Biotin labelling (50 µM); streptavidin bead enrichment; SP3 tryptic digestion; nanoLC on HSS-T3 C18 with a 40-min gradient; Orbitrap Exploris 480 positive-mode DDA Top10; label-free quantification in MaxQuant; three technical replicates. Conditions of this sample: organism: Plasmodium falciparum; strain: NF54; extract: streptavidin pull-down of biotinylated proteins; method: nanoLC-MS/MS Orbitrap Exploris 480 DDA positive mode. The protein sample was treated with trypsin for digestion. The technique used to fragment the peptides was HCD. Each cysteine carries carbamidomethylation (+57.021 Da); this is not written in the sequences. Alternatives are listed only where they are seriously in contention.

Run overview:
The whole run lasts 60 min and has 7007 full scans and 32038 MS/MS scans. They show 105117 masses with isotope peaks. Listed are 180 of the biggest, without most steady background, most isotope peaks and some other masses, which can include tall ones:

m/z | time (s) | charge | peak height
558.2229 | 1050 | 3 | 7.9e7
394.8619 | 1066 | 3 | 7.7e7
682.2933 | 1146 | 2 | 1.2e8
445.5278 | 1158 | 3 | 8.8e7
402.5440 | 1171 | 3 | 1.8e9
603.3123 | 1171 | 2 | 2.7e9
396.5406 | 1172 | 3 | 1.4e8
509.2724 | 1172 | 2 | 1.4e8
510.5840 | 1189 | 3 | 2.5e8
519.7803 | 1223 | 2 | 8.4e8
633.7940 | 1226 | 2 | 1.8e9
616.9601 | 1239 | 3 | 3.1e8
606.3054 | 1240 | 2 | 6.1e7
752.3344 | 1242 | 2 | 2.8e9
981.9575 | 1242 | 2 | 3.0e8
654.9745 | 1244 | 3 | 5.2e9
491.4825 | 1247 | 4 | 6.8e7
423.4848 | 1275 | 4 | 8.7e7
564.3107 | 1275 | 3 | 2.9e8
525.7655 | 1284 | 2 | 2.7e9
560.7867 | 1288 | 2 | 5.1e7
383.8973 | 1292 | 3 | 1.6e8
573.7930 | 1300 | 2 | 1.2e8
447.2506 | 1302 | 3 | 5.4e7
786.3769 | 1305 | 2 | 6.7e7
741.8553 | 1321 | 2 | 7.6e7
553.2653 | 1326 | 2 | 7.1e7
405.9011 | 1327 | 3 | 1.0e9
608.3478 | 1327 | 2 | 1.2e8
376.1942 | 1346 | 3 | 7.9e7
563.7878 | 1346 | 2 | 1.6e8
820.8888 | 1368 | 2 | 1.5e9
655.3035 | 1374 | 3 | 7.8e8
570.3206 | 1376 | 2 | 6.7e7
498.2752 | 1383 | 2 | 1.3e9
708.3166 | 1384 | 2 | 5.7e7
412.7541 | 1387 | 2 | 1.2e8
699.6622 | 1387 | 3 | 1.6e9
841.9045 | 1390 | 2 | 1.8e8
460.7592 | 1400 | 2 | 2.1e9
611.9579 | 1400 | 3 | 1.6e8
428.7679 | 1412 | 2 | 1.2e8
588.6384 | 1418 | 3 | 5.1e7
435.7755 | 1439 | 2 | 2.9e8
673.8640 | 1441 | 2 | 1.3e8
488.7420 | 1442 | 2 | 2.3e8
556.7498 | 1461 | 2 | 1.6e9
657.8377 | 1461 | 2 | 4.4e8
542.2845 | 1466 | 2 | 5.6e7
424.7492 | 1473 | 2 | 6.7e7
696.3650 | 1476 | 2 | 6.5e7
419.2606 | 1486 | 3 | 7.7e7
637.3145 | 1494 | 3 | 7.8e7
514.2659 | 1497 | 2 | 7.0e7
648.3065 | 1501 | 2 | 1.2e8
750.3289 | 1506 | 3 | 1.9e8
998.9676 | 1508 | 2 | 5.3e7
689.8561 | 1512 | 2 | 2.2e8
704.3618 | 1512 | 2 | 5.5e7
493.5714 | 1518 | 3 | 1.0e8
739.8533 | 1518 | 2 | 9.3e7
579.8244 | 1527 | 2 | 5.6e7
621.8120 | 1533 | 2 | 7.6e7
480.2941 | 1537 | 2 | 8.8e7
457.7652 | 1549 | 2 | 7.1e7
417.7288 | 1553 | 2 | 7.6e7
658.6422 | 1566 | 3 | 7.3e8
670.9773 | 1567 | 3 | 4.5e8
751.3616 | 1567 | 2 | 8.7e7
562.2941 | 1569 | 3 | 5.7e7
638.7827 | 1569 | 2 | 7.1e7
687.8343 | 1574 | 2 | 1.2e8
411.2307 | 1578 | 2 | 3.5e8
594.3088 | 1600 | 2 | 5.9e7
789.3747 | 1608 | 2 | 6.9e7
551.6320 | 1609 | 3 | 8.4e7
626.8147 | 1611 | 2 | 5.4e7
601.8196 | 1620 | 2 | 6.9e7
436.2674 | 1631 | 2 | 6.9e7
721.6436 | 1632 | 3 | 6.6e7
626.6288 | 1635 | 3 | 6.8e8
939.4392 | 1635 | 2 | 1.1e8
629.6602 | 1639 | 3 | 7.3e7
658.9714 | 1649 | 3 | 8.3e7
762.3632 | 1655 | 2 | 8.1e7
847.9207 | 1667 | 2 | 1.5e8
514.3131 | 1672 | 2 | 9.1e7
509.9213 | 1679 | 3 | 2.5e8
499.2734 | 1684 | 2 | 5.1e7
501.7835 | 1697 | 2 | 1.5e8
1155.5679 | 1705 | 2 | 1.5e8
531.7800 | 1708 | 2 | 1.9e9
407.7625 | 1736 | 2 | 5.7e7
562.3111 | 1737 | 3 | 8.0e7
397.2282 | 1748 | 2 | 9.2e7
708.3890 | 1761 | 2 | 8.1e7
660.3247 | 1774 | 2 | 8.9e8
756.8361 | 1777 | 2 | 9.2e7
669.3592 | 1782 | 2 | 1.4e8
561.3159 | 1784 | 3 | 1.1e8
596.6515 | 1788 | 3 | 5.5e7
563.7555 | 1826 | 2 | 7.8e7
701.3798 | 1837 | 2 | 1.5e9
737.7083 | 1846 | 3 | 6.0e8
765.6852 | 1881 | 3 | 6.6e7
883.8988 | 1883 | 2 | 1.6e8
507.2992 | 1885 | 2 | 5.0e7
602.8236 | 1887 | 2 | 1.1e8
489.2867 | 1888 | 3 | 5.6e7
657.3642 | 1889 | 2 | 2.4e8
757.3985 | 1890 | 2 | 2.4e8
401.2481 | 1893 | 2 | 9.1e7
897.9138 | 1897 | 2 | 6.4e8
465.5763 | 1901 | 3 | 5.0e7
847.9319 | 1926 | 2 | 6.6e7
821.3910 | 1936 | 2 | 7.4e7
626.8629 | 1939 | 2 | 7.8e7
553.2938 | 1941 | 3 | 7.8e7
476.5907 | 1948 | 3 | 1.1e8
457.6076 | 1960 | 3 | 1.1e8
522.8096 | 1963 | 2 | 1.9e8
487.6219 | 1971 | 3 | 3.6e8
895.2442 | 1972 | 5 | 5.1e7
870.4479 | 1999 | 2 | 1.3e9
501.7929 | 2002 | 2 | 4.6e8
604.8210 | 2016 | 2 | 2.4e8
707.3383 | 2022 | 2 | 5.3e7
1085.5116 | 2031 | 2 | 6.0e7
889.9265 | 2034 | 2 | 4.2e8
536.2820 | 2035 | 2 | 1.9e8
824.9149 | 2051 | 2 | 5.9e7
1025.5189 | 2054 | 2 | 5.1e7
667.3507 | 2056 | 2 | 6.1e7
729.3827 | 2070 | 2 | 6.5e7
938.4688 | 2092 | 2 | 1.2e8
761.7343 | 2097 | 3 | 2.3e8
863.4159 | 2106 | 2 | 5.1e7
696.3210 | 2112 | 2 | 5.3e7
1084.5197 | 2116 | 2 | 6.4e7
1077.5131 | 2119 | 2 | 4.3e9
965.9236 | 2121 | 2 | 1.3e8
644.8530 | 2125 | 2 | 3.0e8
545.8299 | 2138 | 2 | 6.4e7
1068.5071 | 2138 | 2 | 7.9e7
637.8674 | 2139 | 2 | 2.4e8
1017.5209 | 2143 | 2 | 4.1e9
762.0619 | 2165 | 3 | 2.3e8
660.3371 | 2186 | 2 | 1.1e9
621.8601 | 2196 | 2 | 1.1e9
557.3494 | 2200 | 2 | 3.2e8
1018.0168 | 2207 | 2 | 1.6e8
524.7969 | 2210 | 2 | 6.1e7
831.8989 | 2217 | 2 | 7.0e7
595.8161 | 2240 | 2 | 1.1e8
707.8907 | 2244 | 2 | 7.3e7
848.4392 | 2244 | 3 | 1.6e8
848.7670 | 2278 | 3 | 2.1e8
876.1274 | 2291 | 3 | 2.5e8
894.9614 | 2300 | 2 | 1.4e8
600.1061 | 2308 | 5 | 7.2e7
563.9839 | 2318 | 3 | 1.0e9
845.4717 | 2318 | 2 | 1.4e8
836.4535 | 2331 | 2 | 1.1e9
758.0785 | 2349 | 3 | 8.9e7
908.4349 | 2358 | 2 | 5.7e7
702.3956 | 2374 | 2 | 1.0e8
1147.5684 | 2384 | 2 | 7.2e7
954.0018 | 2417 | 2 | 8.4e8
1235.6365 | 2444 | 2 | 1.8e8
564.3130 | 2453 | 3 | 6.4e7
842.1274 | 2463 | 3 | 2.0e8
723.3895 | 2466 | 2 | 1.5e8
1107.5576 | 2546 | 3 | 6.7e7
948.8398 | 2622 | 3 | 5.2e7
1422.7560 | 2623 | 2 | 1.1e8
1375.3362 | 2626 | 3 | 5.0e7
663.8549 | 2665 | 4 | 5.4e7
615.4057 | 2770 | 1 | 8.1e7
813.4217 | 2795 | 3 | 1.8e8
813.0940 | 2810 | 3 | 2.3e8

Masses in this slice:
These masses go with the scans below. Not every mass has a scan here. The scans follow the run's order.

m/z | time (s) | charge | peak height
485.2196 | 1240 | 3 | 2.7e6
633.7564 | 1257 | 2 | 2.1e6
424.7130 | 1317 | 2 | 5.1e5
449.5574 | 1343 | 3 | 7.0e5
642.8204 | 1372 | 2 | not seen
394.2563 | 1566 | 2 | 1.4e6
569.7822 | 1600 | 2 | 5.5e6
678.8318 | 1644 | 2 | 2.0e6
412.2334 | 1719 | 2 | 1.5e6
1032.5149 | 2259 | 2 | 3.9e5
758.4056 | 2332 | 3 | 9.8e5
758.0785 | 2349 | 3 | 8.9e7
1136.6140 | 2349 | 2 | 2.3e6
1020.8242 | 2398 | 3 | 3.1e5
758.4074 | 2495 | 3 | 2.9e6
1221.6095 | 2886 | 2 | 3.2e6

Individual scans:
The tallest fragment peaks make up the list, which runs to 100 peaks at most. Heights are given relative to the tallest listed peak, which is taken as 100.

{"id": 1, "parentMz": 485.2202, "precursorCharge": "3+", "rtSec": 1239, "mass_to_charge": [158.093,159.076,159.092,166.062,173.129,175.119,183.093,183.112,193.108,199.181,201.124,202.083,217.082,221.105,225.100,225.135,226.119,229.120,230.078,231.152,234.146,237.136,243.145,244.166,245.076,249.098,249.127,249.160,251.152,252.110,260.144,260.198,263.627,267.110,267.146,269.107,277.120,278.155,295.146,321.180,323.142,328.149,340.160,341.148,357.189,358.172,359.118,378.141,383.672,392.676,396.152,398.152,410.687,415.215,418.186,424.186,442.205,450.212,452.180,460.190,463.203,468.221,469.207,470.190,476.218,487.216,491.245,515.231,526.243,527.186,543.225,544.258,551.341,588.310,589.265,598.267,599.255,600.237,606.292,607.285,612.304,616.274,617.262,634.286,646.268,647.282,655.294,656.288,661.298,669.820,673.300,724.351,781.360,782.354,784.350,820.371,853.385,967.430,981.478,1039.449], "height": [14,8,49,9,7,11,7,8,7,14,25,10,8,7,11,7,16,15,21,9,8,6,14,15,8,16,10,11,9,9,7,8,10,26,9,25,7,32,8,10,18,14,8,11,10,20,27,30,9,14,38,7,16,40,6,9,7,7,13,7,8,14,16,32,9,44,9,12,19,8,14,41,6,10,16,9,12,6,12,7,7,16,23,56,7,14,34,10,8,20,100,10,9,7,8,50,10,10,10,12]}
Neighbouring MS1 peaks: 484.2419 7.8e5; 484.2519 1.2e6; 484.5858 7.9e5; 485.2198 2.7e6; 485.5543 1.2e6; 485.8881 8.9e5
Annotated peaks:
- ND-CO internal, 202.083
- DE-CO internal, 217.082
- b2-H2O+, 225.135
- b2-NH3+, 226.119
- ND internal, 230.078
- b2+, 243.145
- DE internal, 245.076
- EH-H2O internal, 249.098
- EF-CO internal, 249.127
- y2-H2O+, 260.144
- y4-H2O++, 263.627
- EH internal, 267.110
- HM internal, 269.107
- EF internal, 277.120
- y2+, 278.155
- FF internal, 295.146
- y5-H2O++, 328.149
- b3-H2O+, 340.160
- b3-NH3+, 341.148
- b3+, 358.172
- EEH-H2O internal, 378.141
- EEH internal, 396.152
- EHM internal, 398.152
- y6++, 410.687
- y3+, 415.215
- EFF internal, 424.186
- b4-H2O+, 469.207
- b4-NH3+, 470.190
- b4+, 487.216
- y4-H2O+, 526.243
- FEEH internal, 543.225
- y4+, 544.258
- a5+, 606.292
- b5-H2O+, 616.274
- b5-NH3+, 617.262
- b5+, 634.286
- y5-H2O+, 655.294
- y5+, 673.300
- b6+, 781.360
- y6+, 820.371
- y7+, 967.430
- b8+, 1039.449
Ranking:
  KNDEFFEEHMK: very high, 99%

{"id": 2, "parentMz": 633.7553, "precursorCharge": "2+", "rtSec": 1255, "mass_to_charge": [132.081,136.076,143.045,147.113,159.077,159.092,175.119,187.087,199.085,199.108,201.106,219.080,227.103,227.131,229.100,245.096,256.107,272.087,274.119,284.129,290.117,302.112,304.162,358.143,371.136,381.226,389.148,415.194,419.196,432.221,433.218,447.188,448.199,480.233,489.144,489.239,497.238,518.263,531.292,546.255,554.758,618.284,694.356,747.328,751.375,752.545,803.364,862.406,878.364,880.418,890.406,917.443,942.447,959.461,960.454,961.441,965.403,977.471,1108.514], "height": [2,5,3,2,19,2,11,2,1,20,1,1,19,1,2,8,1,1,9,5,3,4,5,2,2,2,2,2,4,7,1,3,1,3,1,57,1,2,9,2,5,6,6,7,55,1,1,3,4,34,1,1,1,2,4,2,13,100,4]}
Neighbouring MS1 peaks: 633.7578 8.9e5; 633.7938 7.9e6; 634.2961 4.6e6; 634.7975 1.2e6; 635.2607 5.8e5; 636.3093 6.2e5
Annotated peaks:
- Imm-W, 159.092
- y1+, 175.119
- a2+, 274.119
- b2+, 302.112
- y2+, 304.162
- b3-H2O+, 371.136
- b3+, 389.148
- y3-H2O+, 415.194
- y5+, 618.284
- y6+, 747.328
- y7+, 878.364
- y8+, 965.403
Ranking:
  DWSMEGQEER: high, 90%
Further peaks fit a co-eluting peptide: SAMPEGYVQER [z=2] - b2+ 159.077, b3+ 290.117, y3+ 432.221, y4+ 531.292, y5+ 694.356, y6+ 751.375, y7+ 880.418, y8+ 977.471, y9+ 1108.514

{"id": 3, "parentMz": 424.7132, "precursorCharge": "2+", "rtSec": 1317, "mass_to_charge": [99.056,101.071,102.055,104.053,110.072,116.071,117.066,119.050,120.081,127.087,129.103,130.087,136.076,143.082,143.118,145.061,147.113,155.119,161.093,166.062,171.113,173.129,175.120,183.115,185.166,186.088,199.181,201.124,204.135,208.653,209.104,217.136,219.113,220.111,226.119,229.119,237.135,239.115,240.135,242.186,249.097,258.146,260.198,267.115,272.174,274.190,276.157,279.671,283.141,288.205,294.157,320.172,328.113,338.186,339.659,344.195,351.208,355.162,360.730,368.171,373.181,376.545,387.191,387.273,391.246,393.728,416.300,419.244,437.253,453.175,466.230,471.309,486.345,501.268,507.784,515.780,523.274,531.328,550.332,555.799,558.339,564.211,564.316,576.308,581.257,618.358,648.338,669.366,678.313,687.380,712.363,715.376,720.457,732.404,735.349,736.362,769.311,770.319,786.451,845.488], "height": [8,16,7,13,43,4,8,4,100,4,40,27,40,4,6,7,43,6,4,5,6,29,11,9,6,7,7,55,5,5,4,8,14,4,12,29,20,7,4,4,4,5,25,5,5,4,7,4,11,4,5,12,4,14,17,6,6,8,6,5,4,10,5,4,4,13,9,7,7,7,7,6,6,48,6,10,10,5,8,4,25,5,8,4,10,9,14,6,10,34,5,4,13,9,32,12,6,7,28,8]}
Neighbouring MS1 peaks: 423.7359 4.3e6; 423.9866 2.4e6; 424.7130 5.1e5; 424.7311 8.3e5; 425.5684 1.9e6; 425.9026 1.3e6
Annotated peaks:
- Imm-F, 120.081
- y1-H2O+, 129.103
- y1-NH3+, 130.087
- a2+, 143.118
- y1+, 147.113
- b2+, 171.113
- y2+, 204.135
- y6++, 339.659
- y3+, 351.208
- y7++, 368.171
- y4+, 466.230
- y5+, 581.257
- y6+, 678.313
Ranking:
  LGPDDFGK: very high, 99%
Further peaks fit a co-eluting peptide: FPGQLNSDLRK [z=3] - y3+ 416.300, y4+ 531.328, y5+ 618.358, y6+ 732.404, y7+ 845.488

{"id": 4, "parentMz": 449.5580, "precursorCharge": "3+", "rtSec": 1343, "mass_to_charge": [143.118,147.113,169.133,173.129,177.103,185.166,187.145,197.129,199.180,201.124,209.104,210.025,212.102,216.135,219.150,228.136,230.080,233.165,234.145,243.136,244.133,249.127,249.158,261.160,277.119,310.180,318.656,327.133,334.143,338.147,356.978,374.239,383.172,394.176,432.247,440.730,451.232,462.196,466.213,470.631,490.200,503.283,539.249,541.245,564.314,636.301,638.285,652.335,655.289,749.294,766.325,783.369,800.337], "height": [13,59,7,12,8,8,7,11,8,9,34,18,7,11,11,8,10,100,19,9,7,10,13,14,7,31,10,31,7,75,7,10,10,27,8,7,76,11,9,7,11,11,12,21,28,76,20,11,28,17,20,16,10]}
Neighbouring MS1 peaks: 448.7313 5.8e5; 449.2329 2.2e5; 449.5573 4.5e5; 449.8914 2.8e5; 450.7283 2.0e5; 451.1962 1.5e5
Annotated peaks:
- y1+, 147.113
- b2+, 209.104
- y2-H2O+, 216.135
- y2+, 234.145
- b3+, 338.147
- y6-H2O++, 383.172
- y3+, 394.176
- b4+, 451.232
- y4+, 541.245
- b5+, 564.314
- y5+, 655.289
- y6-NH3+, 766.325
Ranking:
  AHEILQNFCSK: very high, 99%

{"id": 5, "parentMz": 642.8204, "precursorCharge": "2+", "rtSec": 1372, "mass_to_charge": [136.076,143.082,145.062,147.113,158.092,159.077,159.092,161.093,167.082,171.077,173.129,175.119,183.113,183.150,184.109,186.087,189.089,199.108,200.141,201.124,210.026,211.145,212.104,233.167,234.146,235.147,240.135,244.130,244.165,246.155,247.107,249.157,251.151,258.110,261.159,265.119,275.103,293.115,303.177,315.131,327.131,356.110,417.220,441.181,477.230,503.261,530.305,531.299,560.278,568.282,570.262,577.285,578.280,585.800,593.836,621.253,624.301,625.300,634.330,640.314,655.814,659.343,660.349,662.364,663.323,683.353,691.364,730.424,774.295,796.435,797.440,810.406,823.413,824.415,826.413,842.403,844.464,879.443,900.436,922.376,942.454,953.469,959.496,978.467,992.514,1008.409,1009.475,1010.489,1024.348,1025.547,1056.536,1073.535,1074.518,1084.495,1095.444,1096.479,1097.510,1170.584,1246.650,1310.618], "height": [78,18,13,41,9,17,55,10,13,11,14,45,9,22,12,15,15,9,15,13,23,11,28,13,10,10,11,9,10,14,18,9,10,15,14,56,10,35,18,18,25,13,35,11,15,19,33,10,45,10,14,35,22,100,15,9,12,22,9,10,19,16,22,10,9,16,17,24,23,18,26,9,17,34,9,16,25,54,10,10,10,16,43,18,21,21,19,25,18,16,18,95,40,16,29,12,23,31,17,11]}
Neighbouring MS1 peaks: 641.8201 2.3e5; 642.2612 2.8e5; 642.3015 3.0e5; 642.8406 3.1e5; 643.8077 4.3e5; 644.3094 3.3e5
Annotated peaks:
- Imm-Y, 136.076
- y1+, 147.113
- y2-NH3+, 244.130
- y2+, 261.159
- a2+, 265.119
- b2-H2O+, 275.103
- b2+, 293.115
- y4+, 477.230
- y5+, 578.280
- y6+, 691.364
- y8+, 879.443
Ranking:
  EYISTLTDTNK: very high, 99%
Further peaks fit a co-eluting peptide: IPNDNSLLNQR [z=2] - y1+ 175.119, b2+ 211.145, y2+ 303.177, y3+ 417.220, y4+ 530.305, y6+ 730.424, y7+ 844.464, y8+ 959.496, y9+ 1073.535, y10+ 1170.584

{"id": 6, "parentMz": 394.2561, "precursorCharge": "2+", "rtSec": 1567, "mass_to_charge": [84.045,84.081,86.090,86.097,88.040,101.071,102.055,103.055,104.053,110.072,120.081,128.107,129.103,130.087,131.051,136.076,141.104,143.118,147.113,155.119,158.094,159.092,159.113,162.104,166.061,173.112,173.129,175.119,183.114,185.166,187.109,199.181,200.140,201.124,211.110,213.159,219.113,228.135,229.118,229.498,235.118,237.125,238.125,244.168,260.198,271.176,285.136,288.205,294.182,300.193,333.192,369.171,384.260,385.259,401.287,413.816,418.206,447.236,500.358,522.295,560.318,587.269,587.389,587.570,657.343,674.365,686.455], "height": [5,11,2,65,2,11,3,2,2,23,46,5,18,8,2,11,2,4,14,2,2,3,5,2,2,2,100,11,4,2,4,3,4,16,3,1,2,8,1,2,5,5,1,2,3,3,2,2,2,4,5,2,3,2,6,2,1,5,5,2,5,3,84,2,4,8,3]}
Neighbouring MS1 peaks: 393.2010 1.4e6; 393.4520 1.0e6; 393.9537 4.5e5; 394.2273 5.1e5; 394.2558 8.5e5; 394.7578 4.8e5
Annotated peaks:
- Imm-L/I, 86.097
- y1-NH3+, 158.094
- VS-CO internal, 159.113
- a2+, 173.129
- y1+, 175.119
- b2-H2O+, 183.114
- VL-CO internal, 185.166
- VS internal, 187.109
- b2+, 201.124
- VL internal, 213.159
- y2-NH3+, 271.176
- y2+, 288.205
- SVL internal, 300.193
- y3-NH3+, 384.260
- y3+, 401.287
- y4+, 500.358
- y5+, 587.389
- y6+, 686.455
Ranking:
  TVSVLLR: very high, 99%

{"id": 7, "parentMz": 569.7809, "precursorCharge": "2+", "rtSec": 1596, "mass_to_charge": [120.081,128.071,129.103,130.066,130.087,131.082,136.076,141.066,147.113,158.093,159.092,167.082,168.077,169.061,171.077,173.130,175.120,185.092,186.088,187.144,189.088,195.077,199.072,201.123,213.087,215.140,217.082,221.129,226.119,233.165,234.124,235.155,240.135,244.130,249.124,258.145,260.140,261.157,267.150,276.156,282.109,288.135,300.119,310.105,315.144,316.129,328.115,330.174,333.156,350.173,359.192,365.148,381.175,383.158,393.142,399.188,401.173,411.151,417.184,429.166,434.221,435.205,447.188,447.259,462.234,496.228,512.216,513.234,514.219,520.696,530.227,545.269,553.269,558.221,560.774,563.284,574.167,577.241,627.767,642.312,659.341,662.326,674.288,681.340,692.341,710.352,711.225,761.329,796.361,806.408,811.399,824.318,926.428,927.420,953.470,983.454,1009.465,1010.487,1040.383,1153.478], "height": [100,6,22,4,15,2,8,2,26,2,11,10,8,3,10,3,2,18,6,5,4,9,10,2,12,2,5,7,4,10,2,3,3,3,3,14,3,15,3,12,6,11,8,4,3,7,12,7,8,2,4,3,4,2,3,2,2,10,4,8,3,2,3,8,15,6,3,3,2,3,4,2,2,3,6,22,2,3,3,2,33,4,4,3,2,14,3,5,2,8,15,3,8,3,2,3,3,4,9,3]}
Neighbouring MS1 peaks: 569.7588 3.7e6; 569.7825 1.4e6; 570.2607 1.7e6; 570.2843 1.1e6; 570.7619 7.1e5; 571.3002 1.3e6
Annotated peaks:
- Imm-F, 120.081
- y1-H2O+, 129.103
- y1-NH3+, 130.087
- y1+, 147.113
- a2+, 158.093
- b2-H2O+, 168.077
- b2-NH3+, 169.061
- b2+, 186.088
- y2-NH3+, 244.130
- y2+, 261.157
- PDS-H2O internal, 282.109
- PDS internal, 300.119
- b3-H2O+, 315.144
- b3-NH3+, 316.129
- y6++, 330.174
- b3+, 333.156
- PDSV internal, 399.188
- FPDS internal, 447.188
- y4+, 447.259
- PDSVN internal, 513.234
- prec-H2O++, 560.774
- y6-NH3+, 642.312
- y6+, 659.341
- b6-H2O+, 674.288
- b7-H2O+, 761.329
- y7+, 806.408
- y8+, 953.470
- y9+, 1010.487
Ranking:
  QGFFPDSVNK: very high, 99%

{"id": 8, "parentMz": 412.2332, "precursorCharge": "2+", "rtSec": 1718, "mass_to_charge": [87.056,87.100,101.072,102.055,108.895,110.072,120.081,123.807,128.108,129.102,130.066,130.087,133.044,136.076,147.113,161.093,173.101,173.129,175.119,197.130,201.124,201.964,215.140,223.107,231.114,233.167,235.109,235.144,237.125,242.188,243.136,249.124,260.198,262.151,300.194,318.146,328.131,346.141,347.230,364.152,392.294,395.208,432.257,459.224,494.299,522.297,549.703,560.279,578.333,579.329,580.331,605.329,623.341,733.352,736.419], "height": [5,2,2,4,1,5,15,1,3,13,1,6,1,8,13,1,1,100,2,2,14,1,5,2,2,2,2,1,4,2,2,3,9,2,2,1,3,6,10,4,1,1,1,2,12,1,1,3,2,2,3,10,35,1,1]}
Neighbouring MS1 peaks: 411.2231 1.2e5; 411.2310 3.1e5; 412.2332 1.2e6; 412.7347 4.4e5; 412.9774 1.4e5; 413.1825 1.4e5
Annotated peaks:
- Imm-E, 102.055
- Imm-F, 120.081
- y1-H2O+, 129.102
- y1-NH3+, 130.087
- y1+, 147.113
- a2+, 173.129
- b2+, 201.124
- LE-CO internal, 215.140
- FS internal, 235.109
- y2-H2O+, 242.188
- LE internal, 243.136
- y2+, 260.198
- EFS-H2O internal, 346.141
- y3+, 347.230
- EFS internal, 364.152
- b4-H2O+, 459.224
- y4+, 494.299
- y5-H2O+, 605.329
- y5+, 623.341
- y6+, 736.419
Ranking:
  SLEFSLK: very high, 99%

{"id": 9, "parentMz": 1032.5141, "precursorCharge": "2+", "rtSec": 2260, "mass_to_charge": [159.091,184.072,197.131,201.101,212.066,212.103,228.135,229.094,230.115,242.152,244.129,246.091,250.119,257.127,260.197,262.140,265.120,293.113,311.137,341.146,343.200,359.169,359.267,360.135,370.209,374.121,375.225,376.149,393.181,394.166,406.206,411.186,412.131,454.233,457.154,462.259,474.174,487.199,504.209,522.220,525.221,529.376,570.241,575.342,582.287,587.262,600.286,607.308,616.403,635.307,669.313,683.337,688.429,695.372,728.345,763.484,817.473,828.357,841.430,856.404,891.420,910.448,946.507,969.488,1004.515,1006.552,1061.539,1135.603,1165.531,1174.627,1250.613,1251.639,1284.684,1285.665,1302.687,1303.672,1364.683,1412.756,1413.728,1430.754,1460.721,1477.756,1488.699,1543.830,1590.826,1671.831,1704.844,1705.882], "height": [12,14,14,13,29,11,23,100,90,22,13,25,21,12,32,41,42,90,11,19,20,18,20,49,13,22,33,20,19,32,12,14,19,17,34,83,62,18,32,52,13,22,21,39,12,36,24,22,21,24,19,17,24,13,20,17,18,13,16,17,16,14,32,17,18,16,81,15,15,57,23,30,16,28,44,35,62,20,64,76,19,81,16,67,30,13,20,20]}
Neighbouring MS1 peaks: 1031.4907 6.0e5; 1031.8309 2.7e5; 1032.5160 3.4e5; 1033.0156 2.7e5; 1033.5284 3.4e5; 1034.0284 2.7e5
Annotated peaks:
- a2+, 201.101
- b2-NH3+, 212.066
- b2+, 229.094
- y2+, 260.197
- y3+, 359.267
- b3+, 360.135
- DEE internal, 374.121
- b4-NH3+, 457.154
- b4+, 474.174
- y5+, 529.376
- b5-NH3+, 570.241
- b5+, 587.262
- y6+, 616.403
- y7+, 763.484
- y9+, 1006.552
- y10+, 1135.603
- y11+, 1250.613
- y12+, 1364.683
- y13-NH3+, 1460.721
- y13+, 1477.756
- y14+, 1590.826
Ranking:
  NNMNILNDEENFSGLVIK: very high, 99%

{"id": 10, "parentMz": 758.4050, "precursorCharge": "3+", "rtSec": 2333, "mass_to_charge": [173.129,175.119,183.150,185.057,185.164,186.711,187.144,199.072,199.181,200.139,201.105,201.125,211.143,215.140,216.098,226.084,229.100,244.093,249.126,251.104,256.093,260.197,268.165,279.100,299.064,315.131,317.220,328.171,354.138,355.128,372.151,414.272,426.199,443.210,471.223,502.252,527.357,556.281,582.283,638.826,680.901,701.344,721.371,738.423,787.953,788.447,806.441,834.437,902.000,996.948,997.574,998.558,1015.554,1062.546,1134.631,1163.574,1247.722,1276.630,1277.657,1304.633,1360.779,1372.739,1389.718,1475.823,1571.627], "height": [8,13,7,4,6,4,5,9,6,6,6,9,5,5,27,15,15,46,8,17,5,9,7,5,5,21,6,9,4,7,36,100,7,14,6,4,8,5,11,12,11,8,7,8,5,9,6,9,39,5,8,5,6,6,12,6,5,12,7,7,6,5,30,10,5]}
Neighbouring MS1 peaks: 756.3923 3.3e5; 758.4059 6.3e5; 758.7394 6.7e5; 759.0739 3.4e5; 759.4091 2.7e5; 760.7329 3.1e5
Annotated peaks:
- IP-CO internal, 183.150
- PM-CO internal, 201.105
- IP internal, 211.143
- a2+, 216.098
- b2-H2O+, 226.084
- PM internal, 229.100
- b2+, 244.093
- y2+, 260.197
- IPG internal, 268.165
- b3+, 315.131
- y3+, 317.220
- VPM internal, 328.171
- b4-H2O+, 354.138
- b4-NH3+, 355.128
- b4+, 372.151
- y4+, 414.272
- b5+, 471.223
- y5+, 527.357
- PMVN(+0.98)L internal, 556.281
- b12++, 638.826
- y12++, 680.901
- y13++, 738.423
- y14++, 787.953
- y16++, 902.000
- y9+, 997.574
- y19++, 1015.554
- y10+, 1134.631
- y11+, 1247.722
- b12+, 1276.630
- y12+, 1360.779
- y13+, 1475.823
Ranking:
  NEAGVPMVN(+0.98)LLHNENIIPGIK: very high, 99%

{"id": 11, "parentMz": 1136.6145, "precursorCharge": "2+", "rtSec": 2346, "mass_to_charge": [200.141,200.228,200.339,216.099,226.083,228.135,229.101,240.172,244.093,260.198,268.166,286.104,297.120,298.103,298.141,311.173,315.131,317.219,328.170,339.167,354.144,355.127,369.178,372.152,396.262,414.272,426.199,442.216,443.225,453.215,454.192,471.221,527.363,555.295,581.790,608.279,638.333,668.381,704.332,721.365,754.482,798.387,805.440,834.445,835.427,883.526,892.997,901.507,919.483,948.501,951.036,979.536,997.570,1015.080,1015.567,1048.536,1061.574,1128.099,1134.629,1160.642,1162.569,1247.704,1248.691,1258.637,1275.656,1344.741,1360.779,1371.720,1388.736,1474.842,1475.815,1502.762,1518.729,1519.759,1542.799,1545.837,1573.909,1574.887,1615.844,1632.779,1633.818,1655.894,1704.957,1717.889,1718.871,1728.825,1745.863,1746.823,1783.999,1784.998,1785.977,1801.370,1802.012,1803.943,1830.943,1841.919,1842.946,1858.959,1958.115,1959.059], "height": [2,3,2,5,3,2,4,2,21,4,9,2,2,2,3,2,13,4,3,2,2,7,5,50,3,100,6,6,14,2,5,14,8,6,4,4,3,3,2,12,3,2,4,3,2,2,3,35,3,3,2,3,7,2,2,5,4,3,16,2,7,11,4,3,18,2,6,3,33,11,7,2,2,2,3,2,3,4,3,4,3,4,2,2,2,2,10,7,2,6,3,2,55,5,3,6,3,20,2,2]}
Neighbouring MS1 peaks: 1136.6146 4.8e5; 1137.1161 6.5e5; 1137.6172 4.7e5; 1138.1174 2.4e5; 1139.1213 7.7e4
Relative to scan 10, this peptide measures about 0.98 Da lighter. Recurring here: scan 10's y2+, y3+, y4+, y5+, y9+, y10+, y11+ and y12+. Moved by the same mass, divided by the ion's charge: that scan's b12+ to 1275.656, b12++ to 638.333, y13+ to 1474.842, y16++ to 901.507, y19++ to 1015.080.
Annotated peaks:
- NL-CO internal, 200.141
- a2+, 216.099
- b2-H2O+, 226.083
- NL internal, 228.135
- PM internal, 229.101
- b2+, 244.093
- y2+, 260.198
- IPG internal, 268.166
- b3-H2O+, 297.120
- b3-NH3+, 298.103
- b3+, 315.131
- y3+, 317.219
- VPM internal, 328.170
- b4-H2O+, 354.144
- b4-NH3+, 355.127
- b4+, 372.152
- y4-H2O+, 396.262
- y4+, 414.272
- PMVN internal, 442.216
- a5+, 443.225
- b5-H2O+, 453.215
- b5-NH3+, 454.192
- b5+, 471.221
- y5+, 527.363
- PMVNL internal, 555.295
- b12++, 638.333
- PMVNLL internal, 668.381
- y7+, 754.482
- b8+, 798.387
- y8+, 883.526
- y16-NH3++, 892.997
- y16++, 901.507
- y17++, 951.036
- y18++, 979.536
- y9+, 997.570
- y19++, 1015.080
- prec-NH3++, 1128.099
- y10+, 1134.629
- y11+, 1247.704
- b12-NH3+, 1258.637
- b12+, 1275.656
- y12+, 1360.779
- y13+, 1474.842
- b14+, 1518.729
- y14+, 1573.909
- b15+, 1632.779
- y15+, 1704.957
- b16-NH3+, 1728.825
- b16+, 1745.863
- y16-H2O+, 1783.999
- y16-NH3+, 1784.998
- y16+, 1802.012
- b17-NH3+, 1841.919
- b17+, 1858.959
- y18+, 1958.115
Ranking:
  NEAGVPMVNLLHNENIIPGIK: very high, 99%

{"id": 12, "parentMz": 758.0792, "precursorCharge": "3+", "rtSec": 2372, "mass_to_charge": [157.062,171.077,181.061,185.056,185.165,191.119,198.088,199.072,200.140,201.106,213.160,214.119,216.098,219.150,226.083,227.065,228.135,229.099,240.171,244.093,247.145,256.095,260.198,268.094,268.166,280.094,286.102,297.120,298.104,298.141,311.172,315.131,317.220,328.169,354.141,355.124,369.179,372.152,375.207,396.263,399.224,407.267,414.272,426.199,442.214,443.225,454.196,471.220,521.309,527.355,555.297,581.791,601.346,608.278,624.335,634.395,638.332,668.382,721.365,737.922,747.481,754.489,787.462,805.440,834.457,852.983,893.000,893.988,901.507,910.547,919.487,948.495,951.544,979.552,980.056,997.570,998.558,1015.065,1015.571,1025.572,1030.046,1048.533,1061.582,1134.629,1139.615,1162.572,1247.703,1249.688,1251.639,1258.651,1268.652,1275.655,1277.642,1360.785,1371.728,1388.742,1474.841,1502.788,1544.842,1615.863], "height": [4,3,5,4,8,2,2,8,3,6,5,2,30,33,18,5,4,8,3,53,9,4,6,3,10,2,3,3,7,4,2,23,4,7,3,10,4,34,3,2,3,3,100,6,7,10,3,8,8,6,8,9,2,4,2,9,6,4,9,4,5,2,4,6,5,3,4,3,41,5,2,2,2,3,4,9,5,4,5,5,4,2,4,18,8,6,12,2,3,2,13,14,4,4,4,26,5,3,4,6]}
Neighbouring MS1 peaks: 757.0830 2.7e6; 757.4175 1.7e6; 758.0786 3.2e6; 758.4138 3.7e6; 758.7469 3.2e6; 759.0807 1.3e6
The same neutral mass as scan 11, in a different charge state and at about the same time. Recurring here: that scan's y7+, y9+, y10+, y11+, y13+, y16++, y18++ and y19++.
Annotated peaks:
- NL-CO internal, 200.140
- VN internal, 214.119
- a2+, 216.098
- b2-H2O+, 226.083
- b2-NH3+, 227.065
- NL internal, 228.135
- b2+, 244.093
- y2+, 260.198
- IPG internal, 268.166
- b3-H2O+, 297.120
- b3-NH3+, 298.104
- b3+, 315.131
- y3+, 317.220
- VPM internal, 328.169
- b4-H2O+, 354.141
- b4-NH3+, 355.124
- b4+, 372.152
- y4-H2O+, 396.263
- y4+, 414.272
- PMVN internal, 442.214
- a5+, 443.225
- b5-NH3+, 454.196
- b5+, 471.220
- y5+, 527.355
- PMVNL internal, 555.297
- b12++, 638.332
- PMVNLL internal, 668.382
- y13++, 737.922
- y7+, 754.489
- y14++, 787.462
- y15++, 852.983
- y16-NH3++, 893.000
- y16++, 901.507
- y18++, 979.552
- y18++ isotope, 980.056
- y9+, 997.570
- y19++, 1015.065
- y19++ isotope, 1015.571
- y10+, 1134.629
- y11+, 1247.703
- b12+, 1275.655
- y13+, 1474.841
Ranking:
  NEAGVPMVNLLHNENIIPGIK: very high, 99%

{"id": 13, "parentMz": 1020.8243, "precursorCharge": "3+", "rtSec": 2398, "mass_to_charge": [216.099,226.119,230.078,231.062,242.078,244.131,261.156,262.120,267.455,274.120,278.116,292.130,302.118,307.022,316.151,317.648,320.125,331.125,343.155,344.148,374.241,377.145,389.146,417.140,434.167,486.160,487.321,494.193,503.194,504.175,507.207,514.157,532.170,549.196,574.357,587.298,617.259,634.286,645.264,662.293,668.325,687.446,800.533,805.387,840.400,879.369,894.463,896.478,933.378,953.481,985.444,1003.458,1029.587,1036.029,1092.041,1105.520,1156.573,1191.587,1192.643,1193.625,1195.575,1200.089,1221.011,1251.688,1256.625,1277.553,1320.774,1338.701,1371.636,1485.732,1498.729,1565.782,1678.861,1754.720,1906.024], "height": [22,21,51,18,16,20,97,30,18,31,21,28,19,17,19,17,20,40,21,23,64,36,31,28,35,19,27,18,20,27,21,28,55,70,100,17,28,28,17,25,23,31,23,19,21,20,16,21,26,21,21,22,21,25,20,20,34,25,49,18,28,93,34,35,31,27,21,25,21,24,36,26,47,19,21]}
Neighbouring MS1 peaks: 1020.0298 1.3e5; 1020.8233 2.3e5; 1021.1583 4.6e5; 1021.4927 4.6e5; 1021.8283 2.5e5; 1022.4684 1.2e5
Annotated peaks:
- ND internal, 230.078
- y2-NH3+, 244.131
- y2+, 261.156
- FN internal, 262.120
- NY internal, 278.116
- a3+, 292.130
- b3-H2O+, 302.118
- DIS internal, 316.151
- b3+, 320.125
- SEN internal, 331.125
- y3+, 374.241
- FND internal, 377.145
- b4-NH3+, 417.140
- b4+, 434.167
- y4+, 487.321
- b5-NH3+, 532.170
- b5+, 549.196
- y5+, 574.357
- b6-NH3+, 645.264
- y6+, 687.446
- y7+, 800.533
- y15++, 896.478
- y16++, 953.481
- y9+, 1029.587
- y18++, 1092.041
- y19++, 1156.573
- y20-NH3++, 1191.587
- y10+, 1192.643
- y20++, 1200.089
- y21++, 1256.625
- y11+, 1320.774
- y14+, 1678.861
- y16+, 1906.024
Ranking:
  N(+0.98)GFNDISENYNINDEKYNDLISLLNK: high, 95%

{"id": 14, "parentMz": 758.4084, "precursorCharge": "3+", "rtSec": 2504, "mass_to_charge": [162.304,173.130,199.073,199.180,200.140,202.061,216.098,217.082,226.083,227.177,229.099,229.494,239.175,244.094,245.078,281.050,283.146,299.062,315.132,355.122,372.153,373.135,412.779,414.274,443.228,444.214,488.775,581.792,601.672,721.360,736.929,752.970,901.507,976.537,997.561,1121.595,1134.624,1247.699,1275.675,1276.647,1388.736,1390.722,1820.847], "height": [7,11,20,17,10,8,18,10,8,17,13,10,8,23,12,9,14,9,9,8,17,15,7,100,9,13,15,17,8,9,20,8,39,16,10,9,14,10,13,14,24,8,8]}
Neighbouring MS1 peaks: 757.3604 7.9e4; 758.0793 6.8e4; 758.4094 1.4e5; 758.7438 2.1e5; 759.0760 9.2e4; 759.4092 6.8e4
Annotated peaks:
- LL-CO internal, 199.180
- a2+, 216.098
- b2-H2O+, 226.083
- LL internal, 227.177
- b2+, 244.094
- b3+, 315.132
- b4-NH3+, 355.122
- b4+, 372.153
- y4+, 414.274
- y16++, 901.507
- y10+, 1134.624
Ranking:
  NEAGVPMVNLLHNENIIPGIK via the M+1 peak: moderate, 75%
  N(+0.98)EAGVPMVNLLHNENIIPGIK: very low, 5%
Either deamidation, or the instrument picked a heavier isotope.

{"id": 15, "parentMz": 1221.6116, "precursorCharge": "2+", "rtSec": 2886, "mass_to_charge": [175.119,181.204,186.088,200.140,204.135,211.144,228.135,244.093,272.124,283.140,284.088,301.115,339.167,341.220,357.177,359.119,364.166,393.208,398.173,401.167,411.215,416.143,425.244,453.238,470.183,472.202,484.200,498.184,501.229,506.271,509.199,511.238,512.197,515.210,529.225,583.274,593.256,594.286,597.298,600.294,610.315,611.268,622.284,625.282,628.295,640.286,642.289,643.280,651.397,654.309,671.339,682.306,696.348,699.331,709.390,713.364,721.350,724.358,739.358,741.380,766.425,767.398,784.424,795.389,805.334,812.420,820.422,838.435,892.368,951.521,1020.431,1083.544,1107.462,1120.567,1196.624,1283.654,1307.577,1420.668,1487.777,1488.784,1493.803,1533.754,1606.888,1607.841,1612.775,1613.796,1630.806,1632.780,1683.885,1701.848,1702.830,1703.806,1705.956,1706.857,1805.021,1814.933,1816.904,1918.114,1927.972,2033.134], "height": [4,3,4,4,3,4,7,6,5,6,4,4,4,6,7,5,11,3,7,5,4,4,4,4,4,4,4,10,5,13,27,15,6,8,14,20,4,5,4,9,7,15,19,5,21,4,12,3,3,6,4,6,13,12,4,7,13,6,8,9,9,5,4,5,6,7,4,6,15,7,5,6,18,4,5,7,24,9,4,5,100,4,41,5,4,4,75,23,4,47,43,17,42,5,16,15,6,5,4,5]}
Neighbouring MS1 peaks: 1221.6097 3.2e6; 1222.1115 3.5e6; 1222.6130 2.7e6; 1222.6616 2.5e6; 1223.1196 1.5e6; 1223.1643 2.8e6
Annotated peaks:
- y2+, 204.135
- b3+, 272.124
- ENL-H2O internal, 339.167
- NLI internal, 341.220
- ENL internal, 357.177
- DEN internal, 359.119
- y3+, 364.166
- b4+, 401.167
- GDEN internal, 416.143
- DENL internal, 472.202
- b5-NH3+, 498.184
- y4+, 511.238
- b5+, 515.210
- b6-NH3+, 611.268
- b6+, 628.295
- b7-NH3+, 724.358
- b7+, 741.380
- a8+, 784.424
- b8-NH3+, 795.389
- y6+, 805.334
- b8+, 812.420
- y7+, 892.368
- y8+, 1020.431
- y9+, 1107.462
- y11+, 1307.577
- y12+, 1420.668
- y13+, 1533.754
- y14-H2O+, 1612.775
- y14-NH3+, 1613.796
- y14+, 1630.806
- y15+, 1701.848
- y16+, 1814.933
Ranking:
  VGDENLIAPLISLSQSYMFCGK: very high, 99%

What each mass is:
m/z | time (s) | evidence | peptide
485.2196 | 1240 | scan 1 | KNDEFFEEHMK
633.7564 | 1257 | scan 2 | DWSMEGQEER
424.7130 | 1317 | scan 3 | LGPDDFGK
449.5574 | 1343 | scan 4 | AHEILQNFCSK
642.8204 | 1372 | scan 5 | EYISTLTDTNK
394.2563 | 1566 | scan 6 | TVSVLLR
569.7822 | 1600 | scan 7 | QGFFPDSVNK
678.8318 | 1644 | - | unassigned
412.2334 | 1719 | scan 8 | SLEFSLK
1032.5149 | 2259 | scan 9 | NNMNILNDEENFSGLVIK
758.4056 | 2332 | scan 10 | NEAGVPMVN(+0.98)LLHNENIIPGIK
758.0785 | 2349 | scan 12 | NEAGVPMVNLLHNENIIPGIK
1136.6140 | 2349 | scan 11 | NEAGVPMVNLLHNENIIPGIK
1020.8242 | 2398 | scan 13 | N(+0.98)GFNDISENYNINDEKYNDLISLLNK
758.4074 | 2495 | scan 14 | NEAGVPMVNLLHNENIIPGIK via the M+1 peak (uncertain)
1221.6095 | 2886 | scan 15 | VGDENLIAPLISLSQSYMFCGK